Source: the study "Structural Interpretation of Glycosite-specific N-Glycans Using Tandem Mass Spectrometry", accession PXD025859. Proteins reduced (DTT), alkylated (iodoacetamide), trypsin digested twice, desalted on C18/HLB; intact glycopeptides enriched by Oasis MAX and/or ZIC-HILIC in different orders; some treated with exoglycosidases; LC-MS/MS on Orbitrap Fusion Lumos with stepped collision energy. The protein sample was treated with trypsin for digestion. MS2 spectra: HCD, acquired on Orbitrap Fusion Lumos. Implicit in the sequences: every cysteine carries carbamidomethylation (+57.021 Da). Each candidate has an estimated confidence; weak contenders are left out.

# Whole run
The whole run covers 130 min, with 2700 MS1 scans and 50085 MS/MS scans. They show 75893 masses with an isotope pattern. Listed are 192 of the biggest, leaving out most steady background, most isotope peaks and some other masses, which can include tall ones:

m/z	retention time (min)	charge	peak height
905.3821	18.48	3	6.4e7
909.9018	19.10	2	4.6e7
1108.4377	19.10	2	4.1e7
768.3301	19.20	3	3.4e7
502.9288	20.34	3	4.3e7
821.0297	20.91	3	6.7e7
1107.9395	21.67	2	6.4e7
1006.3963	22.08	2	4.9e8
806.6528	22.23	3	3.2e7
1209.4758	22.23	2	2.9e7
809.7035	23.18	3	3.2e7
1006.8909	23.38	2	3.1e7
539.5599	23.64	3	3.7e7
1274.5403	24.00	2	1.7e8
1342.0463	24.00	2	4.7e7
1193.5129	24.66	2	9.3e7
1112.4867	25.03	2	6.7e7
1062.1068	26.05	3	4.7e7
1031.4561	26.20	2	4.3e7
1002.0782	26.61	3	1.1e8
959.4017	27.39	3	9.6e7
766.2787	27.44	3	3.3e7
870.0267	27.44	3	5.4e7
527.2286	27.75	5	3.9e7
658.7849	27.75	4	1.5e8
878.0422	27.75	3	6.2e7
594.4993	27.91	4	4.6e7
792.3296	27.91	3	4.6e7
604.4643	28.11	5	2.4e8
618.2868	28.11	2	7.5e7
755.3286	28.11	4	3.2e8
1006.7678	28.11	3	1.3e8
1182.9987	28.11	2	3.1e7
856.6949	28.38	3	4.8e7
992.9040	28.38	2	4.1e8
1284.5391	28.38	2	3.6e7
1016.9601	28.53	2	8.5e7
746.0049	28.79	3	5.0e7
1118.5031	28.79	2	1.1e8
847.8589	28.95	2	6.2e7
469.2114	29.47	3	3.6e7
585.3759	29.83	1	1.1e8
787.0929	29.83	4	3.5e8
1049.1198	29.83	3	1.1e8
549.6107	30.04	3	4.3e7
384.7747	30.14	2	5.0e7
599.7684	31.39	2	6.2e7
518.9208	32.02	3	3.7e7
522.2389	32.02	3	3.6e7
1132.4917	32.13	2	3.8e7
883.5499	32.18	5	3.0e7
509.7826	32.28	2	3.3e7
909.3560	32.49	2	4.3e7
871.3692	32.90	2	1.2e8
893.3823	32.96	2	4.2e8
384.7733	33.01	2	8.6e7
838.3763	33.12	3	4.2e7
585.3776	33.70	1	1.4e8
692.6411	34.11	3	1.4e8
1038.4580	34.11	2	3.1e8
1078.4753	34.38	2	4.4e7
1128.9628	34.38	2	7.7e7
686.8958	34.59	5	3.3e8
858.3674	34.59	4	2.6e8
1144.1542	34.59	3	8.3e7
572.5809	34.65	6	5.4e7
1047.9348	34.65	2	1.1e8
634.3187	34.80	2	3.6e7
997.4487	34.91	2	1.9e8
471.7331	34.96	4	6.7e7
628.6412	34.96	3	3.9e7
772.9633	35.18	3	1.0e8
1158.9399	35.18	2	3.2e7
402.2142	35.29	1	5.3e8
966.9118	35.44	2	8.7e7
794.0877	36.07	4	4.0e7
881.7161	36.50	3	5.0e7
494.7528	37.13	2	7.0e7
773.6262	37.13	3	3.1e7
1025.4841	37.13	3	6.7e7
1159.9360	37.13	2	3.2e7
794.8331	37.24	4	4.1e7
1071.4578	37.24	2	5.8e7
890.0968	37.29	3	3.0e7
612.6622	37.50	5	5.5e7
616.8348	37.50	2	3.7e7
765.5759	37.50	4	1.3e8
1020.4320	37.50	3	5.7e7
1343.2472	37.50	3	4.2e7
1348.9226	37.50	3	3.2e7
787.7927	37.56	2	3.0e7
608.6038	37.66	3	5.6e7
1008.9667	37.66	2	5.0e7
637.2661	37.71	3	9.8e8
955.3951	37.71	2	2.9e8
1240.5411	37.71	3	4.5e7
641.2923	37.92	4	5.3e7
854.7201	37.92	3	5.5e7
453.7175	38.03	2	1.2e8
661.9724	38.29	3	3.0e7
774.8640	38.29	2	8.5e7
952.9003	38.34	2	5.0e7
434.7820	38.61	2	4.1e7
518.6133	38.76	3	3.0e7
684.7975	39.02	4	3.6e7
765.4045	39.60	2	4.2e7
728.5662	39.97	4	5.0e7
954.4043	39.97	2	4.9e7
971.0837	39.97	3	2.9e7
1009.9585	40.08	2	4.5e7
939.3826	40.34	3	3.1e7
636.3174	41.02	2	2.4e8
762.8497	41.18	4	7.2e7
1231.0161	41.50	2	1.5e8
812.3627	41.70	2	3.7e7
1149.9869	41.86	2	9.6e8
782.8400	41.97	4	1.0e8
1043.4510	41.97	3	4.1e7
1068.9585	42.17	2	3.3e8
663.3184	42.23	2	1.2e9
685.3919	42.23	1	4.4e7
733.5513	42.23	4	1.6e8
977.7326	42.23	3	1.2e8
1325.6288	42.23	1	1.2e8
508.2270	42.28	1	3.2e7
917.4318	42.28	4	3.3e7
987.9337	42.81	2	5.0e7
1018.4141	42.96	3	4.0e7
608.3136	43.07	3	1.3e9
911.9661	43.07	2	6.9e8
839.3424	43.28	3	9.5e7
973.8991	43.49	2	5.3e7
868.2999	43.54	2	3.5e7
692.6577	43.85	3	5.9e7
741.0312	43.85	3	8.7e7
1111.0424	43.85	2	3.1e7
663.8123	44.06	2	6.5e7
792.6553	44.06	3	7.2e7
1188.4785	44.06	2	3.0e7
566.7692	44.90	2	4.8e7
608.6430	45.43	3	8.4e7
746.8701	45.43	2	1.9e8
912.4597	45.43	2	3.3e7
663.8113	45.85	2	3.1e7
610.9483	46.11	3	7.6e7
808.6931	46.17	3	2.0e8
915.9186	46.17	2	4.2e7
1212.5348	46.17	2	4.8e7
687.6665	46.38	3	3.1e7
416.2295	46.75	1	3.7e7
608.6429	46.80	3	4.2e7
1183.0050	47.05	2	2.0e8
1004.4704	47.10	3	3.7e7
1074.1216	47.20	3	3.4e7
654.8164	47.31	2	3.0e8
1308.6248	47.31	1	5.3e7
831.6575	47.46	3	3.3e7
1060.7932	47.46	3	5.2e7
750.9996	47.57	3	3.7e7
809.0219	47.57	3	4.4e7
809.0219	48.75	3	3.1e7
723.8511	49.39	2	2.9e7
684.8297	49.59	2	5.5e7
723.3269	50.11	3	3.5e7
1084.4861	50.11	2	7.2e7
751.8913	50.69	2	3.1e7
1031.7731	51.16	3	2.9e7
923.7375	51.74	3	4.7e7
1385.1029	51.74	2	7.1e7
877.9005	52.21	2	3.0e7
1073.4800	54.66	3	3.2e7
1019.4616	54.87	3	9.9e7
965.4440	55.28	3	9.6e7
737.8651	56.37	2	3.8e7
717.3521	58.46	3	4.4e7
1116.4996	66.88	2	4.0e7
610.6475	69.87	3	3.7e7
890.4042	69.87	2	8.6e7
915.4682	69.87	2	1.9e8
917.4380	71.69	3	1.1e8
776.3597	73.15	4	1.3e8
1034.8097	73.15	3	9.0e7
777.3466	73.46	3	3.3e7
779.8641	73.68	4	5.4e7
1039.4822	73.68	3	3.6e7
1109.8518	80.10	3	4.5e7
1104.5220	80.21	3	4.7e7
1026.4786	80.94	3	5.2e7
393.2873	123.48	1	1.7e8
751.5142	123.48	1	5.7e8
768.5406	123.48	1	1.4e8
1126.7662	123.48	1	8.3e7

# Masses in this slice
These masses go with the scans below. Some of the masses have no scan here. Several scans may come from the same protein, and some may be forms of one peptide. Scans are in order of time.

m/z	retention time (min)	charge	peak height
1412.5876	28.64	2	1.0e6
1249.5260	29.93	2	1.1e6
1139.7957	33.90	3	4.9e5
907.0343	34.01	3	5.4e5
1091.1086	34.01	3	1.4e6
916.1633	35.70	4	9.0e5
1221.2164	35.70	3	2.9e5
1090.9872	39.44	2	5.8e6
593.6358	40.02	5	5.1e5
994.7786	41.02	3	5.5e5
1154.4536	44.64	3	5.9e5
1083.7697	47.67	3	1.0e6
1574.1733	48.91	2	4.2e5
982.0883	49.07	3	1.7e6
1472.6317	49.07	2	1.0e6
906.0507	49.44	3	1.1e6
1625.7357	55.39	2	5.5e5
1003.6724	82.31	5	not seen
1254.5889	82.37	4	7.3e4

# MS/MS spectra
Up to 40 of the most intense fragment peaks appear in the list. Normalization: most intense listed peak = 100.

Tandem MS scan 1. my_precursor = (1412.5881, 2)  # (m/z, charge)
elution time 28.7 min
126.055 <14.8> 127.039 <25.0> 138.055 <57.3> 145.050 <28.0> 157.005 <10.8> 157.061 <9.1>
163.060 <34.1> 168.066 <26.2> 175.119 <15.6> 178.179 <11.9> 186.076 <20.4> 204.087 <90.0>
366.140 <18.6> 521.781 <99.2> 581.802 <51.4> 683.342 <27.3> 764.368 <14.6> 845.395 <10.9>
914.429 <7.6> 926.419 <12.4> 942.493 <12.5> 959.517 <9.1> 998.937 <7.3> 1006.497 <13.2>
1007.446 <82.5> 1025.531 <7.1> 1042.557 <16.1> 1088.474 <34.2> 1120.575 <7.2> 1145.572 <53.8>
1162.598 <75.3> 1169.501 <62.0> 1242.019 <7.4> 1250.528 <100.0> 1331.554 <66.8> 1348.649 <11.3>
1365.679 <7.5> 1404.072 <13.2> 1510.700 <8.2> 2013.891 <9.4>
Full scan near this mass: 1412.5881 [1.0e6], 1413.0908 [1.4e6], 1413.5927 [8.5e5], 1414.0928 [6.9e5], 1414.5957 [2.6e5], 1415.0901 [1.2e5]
Best hit: unassigned

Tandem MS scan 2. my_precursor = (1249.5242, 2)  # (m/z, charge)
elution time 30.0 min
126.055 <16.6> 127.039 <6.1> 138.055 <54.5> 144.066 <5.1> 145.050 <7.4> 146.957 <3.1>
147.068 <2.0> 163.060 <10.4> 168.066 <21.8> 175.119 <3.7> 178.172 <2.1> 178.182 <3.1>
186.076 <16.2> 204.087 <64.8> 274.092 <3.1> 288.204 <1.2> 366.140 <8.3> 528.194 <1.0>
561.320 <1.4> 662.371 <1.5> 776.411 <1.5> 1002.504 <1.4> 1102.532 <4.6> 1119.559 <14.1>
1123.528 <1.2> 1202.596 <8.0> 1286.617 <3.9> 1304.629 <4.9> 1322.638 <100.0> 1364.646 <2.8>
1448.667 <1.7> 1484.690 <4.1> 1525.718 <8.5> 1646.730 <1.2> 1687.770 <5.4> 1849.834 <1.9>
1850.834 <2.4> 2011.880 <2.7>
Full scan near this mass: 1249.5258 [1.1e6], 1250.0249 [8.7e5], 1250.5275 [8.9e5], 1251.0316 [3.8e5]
Best hit: GATNNTCIIR with an N-glycan of composition HexNAc2Hex6 (+1378.476 Da) (unlocalised)
Certainty: 0.90
Fragment ions: 175.119 -> y1; 288.204 -> y2; 561.320 -> y4; 662.371 -> y5; 776.411 -> y6; 138.055 -> ox HexNAc fragment; 144.066 -> ox HexNAc fragment; 168.066 -> ox HexNAc-2H2O; 186.076 -> ox HexNAc-H2O; 204.087 -> ox HexNAc; 366.140 -> ox HexHexNAc; 528.194 -> ox Hex2HexNAc; 1119.559 -> Y0; 1322.638 -> Y1; 1525.718 -> Y2; 1687.770 -> Y3; 1849.834 -> Y4; 2011.880 -> Y5; 1850.834 -> Y4 iso1

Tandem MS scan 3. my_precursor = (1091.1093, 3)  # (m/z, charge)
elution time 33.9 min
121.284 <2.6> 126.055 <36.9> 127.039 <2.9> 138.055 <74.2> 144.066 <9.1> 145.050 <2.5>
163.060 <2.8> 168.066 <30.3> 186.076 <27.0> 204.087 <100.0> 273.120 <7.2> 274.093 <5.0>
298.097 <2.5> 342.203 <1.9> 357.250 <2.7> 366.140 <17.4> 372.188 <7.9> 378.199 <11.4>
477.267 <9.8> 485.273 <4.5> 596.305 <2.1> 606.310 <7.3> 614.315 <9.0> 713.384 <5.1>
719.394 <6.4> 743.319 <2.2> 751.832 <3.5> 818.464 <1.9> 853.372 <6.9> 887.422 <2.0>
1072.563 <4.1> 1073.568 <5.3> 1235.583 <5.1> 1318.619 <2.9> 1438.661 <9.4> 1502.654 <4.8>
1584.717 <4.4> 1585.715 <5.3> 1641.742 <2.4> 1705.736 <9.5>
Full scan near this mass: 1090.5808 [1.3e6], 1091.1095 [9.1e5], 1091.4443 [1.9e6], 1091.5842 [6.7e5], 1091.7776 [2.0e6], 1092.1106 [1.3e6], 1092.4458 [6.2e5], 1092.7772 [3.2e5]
Best hit: no reliable match

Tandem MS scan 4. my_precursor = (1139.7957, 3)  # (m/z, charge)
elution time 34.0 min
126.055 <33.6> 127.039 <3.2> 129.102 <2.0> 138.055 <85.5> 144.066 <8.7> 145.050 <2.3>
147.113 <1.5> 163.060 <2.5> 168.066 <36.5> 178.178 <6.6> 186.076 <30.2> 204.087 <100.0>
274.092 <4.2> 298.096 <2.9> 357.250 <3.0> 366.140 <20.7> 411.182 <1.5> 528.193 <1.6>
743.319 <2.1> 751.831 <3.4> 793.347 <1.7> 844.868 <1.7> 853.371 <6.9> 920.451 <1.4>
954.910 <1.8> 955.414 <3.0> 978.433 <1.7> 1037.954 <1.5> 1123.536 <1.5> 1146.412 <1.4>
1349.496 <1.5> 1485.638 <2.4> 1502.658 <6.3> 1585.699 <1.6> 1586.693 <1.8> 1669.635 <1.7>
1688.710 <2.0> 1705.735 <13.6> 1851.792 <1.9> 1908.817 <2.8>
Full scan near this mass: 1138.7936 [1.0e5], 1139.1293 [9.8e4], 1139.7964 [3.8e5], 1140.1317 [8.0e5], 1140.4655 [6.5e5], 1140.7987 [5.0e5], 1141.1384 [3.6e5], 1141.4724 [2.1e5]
Best hit: CHLNNSECMPIK with an N-glycan of about 1915 Da, composition not settled
Certainty: 0.90
Fragment ions: 147.113 -> y1; 357.250 -> y3; 978.433 -> y8; 298.096 -> b2; 411.182 -> b3; 1146.412 -> b9; 129.102 -> y1-H2O; 138.055 -> ox HexNAc fragment; 144.066 -> ox HexNAc fragment; 168.066 -> ox HexNAc-2H2O; 186.076 -> ox HexNAc-H2O; 204.087 -> ox HexNAc; 366.140 -> ox HexHexNAc; 528.193 -> ox Hex2HexNAc; 751.831 -> Y0^2; 853.371 -> Y1^2; 954.910 -> Y2^2; 1502.658 -> Y0; 1705.735 -> Y1; 1851.792 -> Y1+Fuc; 1908.817 -> Y2; 955.414 -> Y2^2 iso1

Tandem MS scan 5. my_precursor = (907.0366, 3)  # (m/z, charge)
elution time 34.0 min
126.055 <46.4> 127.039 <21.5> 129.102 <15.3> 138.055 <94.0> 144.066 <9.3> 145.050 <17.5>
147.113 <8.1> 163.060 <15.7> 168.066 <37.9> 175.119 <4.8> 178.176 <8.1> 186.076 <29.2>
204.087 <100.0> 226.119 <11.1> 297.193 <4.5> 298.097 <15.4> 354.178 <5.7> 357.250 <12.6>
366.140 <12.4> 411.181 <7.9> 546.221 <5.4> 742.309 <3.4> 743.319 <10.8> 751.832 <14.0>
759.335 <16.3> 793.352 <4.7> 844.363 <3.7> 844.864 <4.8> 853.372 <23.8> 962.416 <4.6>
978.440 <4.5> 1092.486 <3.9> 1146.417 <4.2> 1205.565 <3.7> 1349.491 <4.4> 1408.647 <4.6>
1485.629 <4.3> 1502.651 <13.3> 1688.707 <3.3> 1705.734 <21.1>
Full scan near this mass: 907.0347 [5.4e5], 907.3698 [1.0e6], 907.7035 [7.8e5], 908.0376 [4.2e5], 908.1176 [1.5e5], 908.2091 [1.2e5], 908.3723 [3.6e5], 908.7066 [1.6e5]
Best hit: CHLN[+1216.4229]NSECMPIK
Certainty: 0.90
Fragment ions: 147.113 -> y1; 357.250 -> y3; 978.440 -> y8; 1092.486 -> y9; 1205.565 -> y10; 298.097 -> b2; 411.181 -> b3; 1146.417 -> b9; 129.102 -> y1-H2O; 138.055 -> ox HexNAc fragment; 144.066 -> ox HexNAc fragment; 168.066 -> ox HexNAc-2H2O; 186.076 -> ox HexNAc-H2O; 204.087 -> ox HexNAc; 366.140 -> ox HexHexNAc; 751.832 -> Y0^2; 853.372 -> Y1^2; 1502.651 -> Y0; 1705.734 -> Y1

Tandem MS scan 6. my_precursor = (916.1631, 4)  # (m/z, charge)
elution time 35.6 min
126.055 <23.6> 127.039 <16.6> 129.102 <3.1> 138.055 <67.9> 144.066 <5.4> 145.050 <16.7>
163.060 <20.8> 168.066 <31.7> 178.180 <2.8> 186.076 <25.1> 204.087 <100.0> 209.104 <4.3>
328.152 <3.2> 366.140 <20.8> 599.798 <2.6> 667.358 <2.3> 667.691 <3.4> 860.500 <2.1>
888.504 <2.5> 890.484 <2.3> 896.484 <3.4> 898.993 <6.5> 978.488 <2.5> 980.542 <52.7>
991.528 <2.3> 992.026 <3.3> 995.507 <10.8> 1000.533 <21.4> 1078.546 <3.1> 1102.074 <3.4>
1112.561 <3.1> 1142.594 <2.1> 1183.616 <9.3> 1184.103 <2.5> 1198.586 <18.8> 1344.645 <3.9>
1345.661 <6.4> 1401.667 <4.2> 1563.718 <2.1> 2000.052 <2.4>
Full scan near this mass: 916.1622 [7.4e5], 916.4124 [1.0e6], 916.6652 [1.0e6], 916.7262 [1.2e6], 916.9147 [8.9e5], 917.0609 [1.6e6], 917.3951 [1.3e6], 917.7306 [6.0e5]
Best hit: none found

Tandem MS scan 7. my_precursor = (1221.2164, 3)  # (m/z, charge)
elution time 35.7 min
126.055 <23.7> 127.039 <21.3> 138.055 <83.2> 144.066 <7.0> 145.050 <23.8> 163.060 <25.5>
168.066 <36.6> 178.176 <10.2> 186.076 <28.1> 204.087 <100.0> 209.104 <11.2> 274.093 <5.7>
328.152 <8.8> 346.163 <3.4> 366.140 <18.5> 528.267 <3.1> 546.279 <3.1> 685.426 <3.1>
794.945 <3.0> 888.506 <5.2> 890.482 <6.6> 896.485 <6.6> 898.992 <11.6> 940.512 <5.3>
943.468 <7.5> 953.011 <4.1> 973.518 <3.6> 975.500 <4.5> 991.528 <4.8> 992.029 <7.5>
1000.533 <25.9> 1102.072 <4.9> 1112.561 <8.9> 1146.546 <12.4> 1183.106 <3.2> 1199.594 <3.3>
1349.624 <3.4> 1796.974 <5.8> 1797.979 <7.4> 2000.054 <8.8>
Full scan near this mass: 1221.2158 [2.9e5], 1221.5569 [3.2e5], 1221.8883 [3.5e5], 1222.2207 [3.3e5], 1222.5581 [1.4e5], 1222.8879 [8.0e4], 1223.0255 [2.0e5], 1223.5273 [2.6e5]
Best hit: HAHSITTLNHPLNLTK carrying about 1865 Da of N-glycan of unsettled composition
Certainty: 0.90
Fragment ions: 685.426 -> y6; 794.945 -> y14^2; 209.104 -> b2; 346.163 -> b3; 546.279 -> b5; 975.500 -> b9; 1112.561 -> b10; 328.152 -> b3-H2O; 528.267 -> b5-H2O; 138.055 -> ox HexNAc fragment; 144.066 -> ox HexNAc fragment; 168.066 -> ox HexNAc-2H2O; 186.076 -> ox HexNAc-H2O; 204.087 -> ox HexNAc; 366.140 -> ox HexHexNAc; 898.992 -> Y0^2; 1000.533 -> Y1^2; 1102.072 -> Y2^2; 1183.106 -> Y3^2; 1796.974 -> Y0; 2000.054 -> Y1; 1797.979 -> Y0 iso1

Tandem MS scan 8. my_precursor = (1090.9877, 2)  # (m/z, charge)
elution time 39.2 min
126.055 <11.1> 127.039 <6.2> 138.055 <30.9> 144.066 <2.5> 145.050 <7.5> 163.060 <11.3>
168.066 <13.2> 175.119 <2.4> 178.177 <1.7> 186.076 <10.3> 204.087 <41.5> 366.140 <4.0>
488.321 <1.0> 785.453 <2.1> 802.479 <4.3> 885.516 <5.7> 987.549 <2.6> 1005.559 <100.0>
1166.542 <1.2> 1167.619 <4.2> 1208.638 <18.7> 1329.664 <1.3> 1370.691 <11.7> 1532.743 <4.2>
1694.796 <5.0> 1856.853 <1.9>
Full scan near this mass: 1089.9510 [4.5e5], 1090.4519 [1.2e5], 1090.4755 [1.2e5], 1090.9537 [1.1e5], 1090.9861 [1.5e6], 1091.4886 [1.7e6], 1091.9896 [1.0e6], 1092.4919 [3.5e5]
Best hit: SN[+1378.4757]ISILR
Certainty: 0.90
Fragment ions: 175.119 -> y1; 488.321 -> y4; 138.055 -> ox HexNAc fragment; 144.066 -> ox HexNAc fragment; 168.066 -> ox HexNAc-2H2O; 186.076 -> ox HexNAc-H2O; 204.087 -> ox HexNAc; 366.140 -> ox HexHexNAc; 802.479 -> Y0; 1005.559 -> Y1; 1208.638 -> Y2; 1370.691 -> Y3; 1532.743 -> Y4; 1694.796 -> Y5

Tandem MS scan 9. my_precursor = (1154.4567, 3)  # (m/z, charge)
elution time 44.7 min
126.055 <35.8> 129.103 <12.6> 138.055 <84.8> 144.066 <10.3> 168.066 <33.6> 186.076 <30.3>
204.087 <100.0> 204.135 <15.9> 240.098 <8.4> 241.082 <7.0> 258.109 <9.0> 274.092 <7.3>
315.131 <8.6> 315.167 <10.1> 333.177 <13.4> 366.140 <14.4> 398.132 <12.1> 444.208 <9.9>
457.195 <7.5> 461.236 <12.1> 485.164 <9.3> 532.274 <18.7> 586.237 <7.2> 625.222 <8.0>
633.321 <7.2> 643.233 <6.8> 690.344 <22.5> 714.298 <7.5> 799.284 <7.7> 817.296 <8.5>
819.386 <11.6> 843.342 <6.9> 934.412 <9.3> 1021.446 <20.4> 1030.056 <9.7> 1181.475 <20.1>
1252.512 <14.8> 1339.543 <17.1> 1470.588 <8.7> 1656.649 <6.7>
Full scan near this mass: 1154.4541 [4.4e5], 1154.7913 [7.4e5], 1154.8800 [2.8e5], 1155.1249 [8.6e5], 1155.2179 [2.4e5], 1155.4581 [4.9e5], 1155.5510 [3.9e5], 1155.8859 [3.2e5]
Best hit: EGGGDSSASSPTEEEQEQGEMSACSDEGTAQEGK
Certainty: 0.90
Fragment ions: 204.135 -> y2; 333.177 -> y3; 461.236 -> y4; 532.274 -> y5; 633.321 -> y6; 690.344 -> y7; 819.386 -> y8; 934.412 -> y9; 1021.446 -> y10; 1181.475 -> y11; 1252.512 -> y12; 1339.543 -> y13; 1470.588 -> y14; 1656.649 -> y16; 129.103 -> y1-H2O; 315.167 -> y3-H2O; 444.208 -> y4-NH3; 398.132 -> b5-H2O; 485.164 -> b6-H2O; 643.233 -> b8-H2O; 817.296 -> b10-H2O; 315.131 -> EQG internal; 457.195 -> PTEE internal; 586.237 -> PTEEE internal; 714.298 -> PTEEEQ internal

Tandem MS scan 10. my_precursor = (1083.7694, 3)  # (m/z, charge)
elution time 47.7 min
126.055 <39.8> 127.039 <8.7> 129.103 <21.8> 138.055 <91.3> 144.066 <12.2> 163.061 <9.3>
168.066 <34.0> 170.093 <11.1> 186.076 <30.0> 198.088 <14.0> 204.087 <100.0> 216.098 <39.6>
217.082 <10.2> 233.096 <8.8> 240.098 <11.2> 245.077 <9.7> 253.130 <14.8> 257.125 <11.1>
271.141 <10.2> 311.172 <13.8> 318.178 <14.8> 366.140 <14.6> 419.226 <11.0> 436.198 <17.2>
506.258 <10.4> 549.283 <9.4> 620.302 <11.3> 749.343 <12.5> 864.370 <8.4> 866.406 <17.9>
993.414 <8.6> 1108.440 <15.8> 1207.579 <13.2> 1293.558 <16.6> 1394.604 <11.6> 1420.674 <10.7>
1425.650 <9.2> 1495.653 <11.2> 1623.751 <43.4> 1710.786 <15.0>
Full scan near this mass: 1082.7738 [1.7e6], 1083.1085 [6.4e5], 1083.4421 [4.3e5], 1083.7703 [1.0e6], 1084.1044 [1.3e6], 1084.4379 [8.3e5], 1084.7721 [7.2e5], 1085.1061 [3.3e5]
Best hit: GGTMTDLDEQDDESMETTGKDEDENSTGNK
Certainty: 0.90
Fragment ions: 318.178 -> y3; 419.226 -> y4; 506.258 -> y5; 620.302 -> y6; 749.343 -> y7; 864.370 -> y8; 993.414 -> y9; 1108.440 -> y10; 1293.558 -> y12; 1394.604 -> y13; 1495.653 -> y14; 216.098 -> b3; 129.103 -> y1-H2O; 198.088 -> b3-H2O

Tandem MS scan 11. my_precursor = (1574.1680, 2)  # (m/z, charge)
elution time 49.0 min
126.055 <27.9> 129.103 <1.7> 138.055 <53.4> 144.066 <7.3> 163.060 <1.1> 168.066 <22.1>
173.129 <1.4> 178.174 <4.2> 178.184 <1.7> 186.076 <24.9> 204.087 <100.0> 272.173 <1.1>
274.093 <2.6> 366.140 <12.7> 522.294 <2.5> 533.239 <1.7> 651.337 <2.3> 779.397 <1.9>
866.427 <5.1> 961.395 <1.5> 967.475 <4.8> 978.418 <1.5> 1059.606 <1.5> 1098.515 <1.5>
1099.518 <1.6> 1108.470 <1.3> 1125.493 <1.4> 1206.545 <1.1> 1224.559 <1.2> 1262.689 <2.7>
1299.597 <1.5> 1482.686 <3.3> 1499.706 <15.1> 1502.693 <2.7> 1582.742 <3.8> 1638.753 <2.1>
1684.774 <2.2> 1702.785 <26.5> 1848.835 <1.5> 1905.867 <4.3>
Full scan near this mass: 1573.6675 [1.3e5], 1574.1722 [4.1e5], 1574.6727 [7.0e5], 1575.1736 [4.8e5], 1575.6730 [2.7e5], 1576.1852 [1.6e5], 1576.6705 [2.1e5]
Best hit: SISN[+1647.6132]MTSQEFVEK
Certainty: 0.90
Fragment ions: 522.294 -> y4; 651.337 -> y5; 779.397 -> y6; 866.427 -> y7; 967.475 -> y8; 1098.515 -> y9; 1299.597 -> y11; 533.239 -> b5; 978.418 -> b9; 1125.493 -> b10; 1224.559 -> b11; 129.103 -> y1-H2O; 961.395 -> b9-NH3; 1108.470 -> b10-NH3; 1206.545 -> b11-H2O; 173.129 -> a2; 138.055 -> ox HexNAc fragment; 144.066 -> ox HexNAc fragment; 168.066 -> ox HexNAc-2H2O; 186.076 -> ox HexNAc-H2O; 204.087 -> ox HexNAc; 366.140 -> ox HexHexNAc; 1499.706 -> Y0; 1702.785 -> Y1; 1848.835 -> Y1+Fuc; 1905.867 -> Y2; 1099.518 -> y9 iso1

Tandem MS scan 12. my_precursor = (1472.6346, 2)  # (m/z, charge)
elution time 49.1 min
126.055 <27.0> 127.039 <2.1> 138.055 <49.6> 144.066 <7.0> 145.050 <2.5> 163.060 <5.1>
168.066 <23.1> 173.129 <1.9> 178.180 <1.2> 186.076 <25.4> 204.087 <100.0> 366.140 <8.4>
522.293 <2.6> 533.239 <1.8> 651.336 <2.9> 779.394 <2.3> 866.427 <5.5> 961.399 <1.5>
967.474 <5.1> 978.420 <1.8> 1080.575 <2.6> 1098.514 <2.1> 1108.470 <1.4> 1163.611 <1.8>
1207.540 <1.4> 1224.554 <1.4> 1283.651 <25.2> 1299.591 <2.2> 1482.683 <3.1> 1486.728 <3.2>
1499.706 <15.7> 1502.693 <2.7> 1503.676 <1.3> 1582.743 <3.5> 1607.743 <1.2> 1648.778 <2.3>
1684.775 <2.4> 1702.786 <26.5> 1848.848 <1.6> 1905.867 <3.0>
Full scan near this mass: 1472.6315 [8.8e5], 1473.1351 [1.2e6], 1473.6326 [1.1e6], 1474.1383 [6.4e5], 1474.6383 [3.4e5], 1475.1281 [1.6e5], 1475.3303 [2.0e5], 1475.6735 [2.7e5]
Best hit: SISNMTSQEFVEK with an N-glycan of about 1445 Da, composition not settled
Certainty: 0.90
Fragment ions: 522.293 -> y4; 651.336 -> y5; 779.394 -> y6; 866.427 -> y7; 967.474 -> y8; 1098.514 -> y9; 1299.591 -> y11; 533.239 -> b5; 978.420 -> b9; 1224.554 -> b11; 961.399 -> b9-NH3; 1108.470 -> b10-NH3; 1207.540 -> b11-NH3; 173.129 -> a2; 138.055 -> ox HexNAc fragment; 144.066 -> ox HexNAc fragment; 168.066 -> ox HexNAc-2H2O; 186.076 -> ox HexNAc-H2O; 204.087 -> ox HexNAc; 366.140 -> ox HexHexNAc; 1499.706 -> Y0; 1702.786 -> Y1; 1848.848 -> Y1+Fuc; 1905.867 -> Y2

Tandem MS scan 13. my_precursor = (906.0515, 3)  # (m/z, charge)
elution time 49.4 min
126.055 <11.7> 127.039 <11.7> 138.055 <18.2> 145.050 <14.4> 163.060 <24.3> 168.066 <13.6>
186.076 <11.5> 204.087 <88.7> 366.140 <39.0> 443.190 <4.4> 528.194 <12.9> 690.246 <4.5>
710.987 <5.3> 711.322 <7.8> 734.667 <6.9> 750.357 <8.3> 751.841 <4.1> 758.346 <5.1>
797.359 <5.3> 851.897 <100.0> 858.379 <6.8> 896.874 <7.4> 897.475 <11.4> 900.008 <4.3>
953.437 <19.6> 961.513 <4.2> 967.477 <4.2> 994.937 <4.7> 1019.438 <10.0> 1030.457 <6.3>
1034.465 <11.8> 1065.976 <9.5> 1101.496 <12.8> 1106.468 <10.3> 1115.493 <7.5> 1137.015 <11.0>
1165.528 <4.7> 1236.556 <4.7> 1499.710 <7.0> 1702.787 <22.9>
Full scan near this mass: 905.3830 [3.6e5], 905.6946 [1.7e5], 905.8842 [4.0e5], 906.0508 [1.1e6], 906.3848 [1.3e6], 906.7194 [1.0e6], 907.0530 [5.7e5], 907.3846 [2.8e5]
Best hit: no confident match

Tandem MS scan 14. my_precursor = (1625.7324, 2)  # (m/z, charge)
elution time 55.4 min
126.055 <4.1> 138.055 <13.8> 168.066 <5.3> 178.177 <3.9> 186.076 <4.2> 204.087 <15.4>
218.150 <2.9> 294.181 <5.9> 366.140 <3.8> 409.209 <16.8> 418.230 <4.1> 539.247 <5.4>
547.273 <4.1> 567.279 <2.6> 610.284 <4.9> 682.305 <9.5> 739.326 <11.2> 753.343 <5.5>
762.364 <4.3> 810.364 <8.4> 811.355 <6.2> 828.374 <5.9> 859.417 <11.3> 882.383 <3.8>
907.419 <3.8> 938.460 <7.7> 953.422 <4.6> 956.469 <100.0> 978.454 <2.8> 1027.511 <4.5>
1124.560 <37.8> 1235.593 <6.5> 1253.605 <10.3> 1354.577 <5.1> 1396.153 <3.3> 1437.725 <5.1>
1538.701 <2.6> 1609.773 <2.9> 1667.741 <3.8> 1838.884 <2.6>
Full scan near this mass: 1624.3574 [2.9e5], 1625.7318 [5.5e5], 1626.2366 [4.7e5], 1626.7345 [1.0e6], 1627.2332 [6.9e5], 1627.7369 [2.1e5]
Best hit: GEGESPPVN[+0.9840]GTDEAAGATGDAIEPAPPSQEAEAK
Certainty: 0.75
Other candidates: something else, probability 0.25
Fragment ions: 218.150 -> y2; 418.230 -> y4; 547.273 -> y5; 762.364 -> y7; 859.417 -> y8; 956.469 -> y9; 1027.511 -> y10; 1124.560 -> y11; 1253.605 -> y12; 1437.725 -> y14; 1609.773 -> y16; 1838.884 -> y19; 1396.153 -> y29^2; 753.343 -> b8; 938.460 -> y9-H2O; 1235.593 -> y12-H2O; 294.181 -> PPV internal; 409.209 -> PPVN[+0.9840] internal; 539.247 -> PPSQE internal; 567.279 -> PPVN[+0.9840]GT internal; 610.284 -> PPSQEA internal

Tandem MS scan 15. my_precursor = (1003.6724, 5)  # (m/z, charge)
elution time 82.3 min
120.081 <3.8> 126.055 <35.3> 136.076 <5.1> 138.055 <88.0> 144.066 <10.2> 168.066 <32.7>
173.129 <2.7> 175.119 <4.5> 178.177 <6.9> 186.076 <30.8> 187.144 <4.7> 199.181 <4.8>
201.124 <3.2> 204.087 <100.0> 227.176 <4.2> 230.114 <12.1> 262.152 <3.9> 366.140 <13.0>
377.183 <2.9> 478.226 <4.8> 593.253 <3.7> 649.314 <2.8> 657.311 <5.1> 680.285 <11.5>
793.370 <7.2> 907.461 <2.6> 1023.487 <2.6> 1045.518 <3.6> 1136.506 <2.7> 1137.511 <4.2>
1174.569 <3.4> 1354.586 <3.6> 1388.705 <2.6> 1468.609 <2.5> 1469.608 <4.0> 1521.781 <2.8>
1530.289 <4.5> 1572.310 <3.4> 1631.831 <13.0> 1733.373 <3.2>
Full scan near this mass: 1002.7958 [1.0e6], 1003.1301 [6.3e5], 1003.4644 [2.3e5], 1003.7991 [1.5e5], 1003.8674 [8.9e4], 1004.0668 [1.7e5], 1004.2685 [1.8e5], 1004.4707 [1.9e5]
Best hit: ILLQDLSSSAHHLANATLETEWFHGLR with an N-glycan of about 1955 Da, composition not settled
Certainty: 0.90
Fragment ions: 175.119 -> y1; 1045.518 -> y8; 1174.569 -> y9; 1388.705 -> y11; 907.461 -> y24^3; 227.176 -> b2; 199.181 -> a2; 138.055 -> ox HexNAc fragment; 144.066 -> ox HexNAc fragment; 168.066 -> ox HexNAc-2H2O; 186.076 -> ox HexNAc-H2O; 204.087 -> ox HexNAc; 366.140 -> ox HexHexNAc; 1530.289 -> Y0^2; 1631.831 -> Y1^2; 1733.373 -> Y2^2; 173.129 -> LS-CO internal; 201.124 -> LS internal; 120.081 -> imm(F)

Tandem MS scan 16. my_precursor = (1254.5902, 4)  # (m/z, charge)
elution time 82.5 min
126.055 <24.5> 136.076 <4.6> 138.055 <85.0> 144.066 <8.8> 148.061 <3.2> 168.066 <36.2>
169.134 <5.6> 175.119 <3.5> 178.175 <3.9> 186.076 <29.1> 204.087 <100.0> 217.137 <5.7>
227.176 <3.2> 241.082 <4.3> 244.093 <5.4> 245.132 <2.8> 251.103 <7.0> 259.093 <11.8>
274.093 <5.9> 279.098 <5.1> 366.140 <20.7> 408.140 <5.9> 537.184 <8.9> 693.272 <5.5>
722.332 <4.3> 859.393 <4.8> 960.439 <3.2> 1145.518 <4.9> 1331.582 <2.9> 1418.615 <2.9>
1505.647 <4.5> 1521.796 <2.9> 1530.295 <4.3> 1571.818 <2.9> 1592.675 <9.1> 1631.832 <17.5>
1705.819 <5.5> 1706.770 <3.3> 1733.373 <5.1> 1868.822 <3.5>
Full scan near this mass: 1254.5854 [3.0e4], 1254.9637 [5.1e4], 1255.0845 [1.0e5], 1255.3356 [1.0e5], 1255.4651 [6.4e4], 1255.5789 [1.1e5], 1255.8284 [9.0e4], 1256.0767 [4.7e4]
Best hit: not identified

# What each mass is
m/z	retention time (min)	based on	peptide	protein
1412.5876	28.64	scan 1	unassigned	-
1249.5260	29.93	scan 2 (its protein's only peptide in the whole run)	GATNNTCIIR plus an N-glycan of composition HexNAc2Hex6 (+1378.476 Da), site not determined	Nup210 (rests on one peptide)
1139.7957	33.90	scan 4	CHLNNSECMPIK carrying about 1915 Da of N-glycan of unsettled composition	Gpr158
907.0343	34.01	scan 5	CHLN[+1216.4229]NSECMPIK	Gpr158
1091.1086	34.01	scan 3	unassigned	-
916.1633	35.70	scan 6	unassigned	-
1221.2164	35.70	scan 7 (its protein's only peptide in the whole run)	HAHSITTLNHPLNLTK carrying about 1865 Da of N-glycan of unsettled composition	Abca7 (rests on one peptide)
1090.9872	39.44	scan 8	SN[+1378.4757]ISILR	Cdh2
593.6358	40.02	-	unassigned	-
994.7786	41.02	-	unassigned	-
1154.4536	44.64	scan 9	EGGGDSSASSPTEEEQEQGEMSACSDEGTAQEGK	Marcksl1
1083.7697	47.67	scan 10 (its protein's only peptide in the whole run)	GGTMTDLDEQDDESMETTGKDEDENSTGNK	Smarcc2 (rests on one peptide)
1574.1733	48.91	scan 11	SISN[+1647.6132]MTSQEFVEK	Gabbr1
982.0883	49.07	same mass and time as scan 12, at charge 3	SISNMTSQEFVEK plus an N-glycan near 1445 Da; its composition is open	Gabbr1
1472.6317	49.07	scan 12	SISNMTSQEFVEK, glycosylated (about 1445 Da of glycan, composition uncertain)	Gabbr1
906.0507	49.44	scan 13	unassigned	-
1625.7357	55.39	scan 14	GEGESPPVN[+0.9840]GTDEAAGATGDAIEPAPPSQEAEAK (uncertain)	Marcksl1, if the peptide is right
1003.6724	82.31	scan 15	ILLQDLSSSAHHLANATLETEWFHGLR, glycosylated (about 1955 Da of glycan, composition uncertain)	Gpr158
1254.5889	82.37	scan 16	unassigned	-

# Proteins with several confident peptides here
- Scans 4, 5 and 15: 2 peptides of Metabotropic glycine receptor (Gpr158, Q8C419). These scans cover residues 201-227 and 330-341 of its 1200 residues.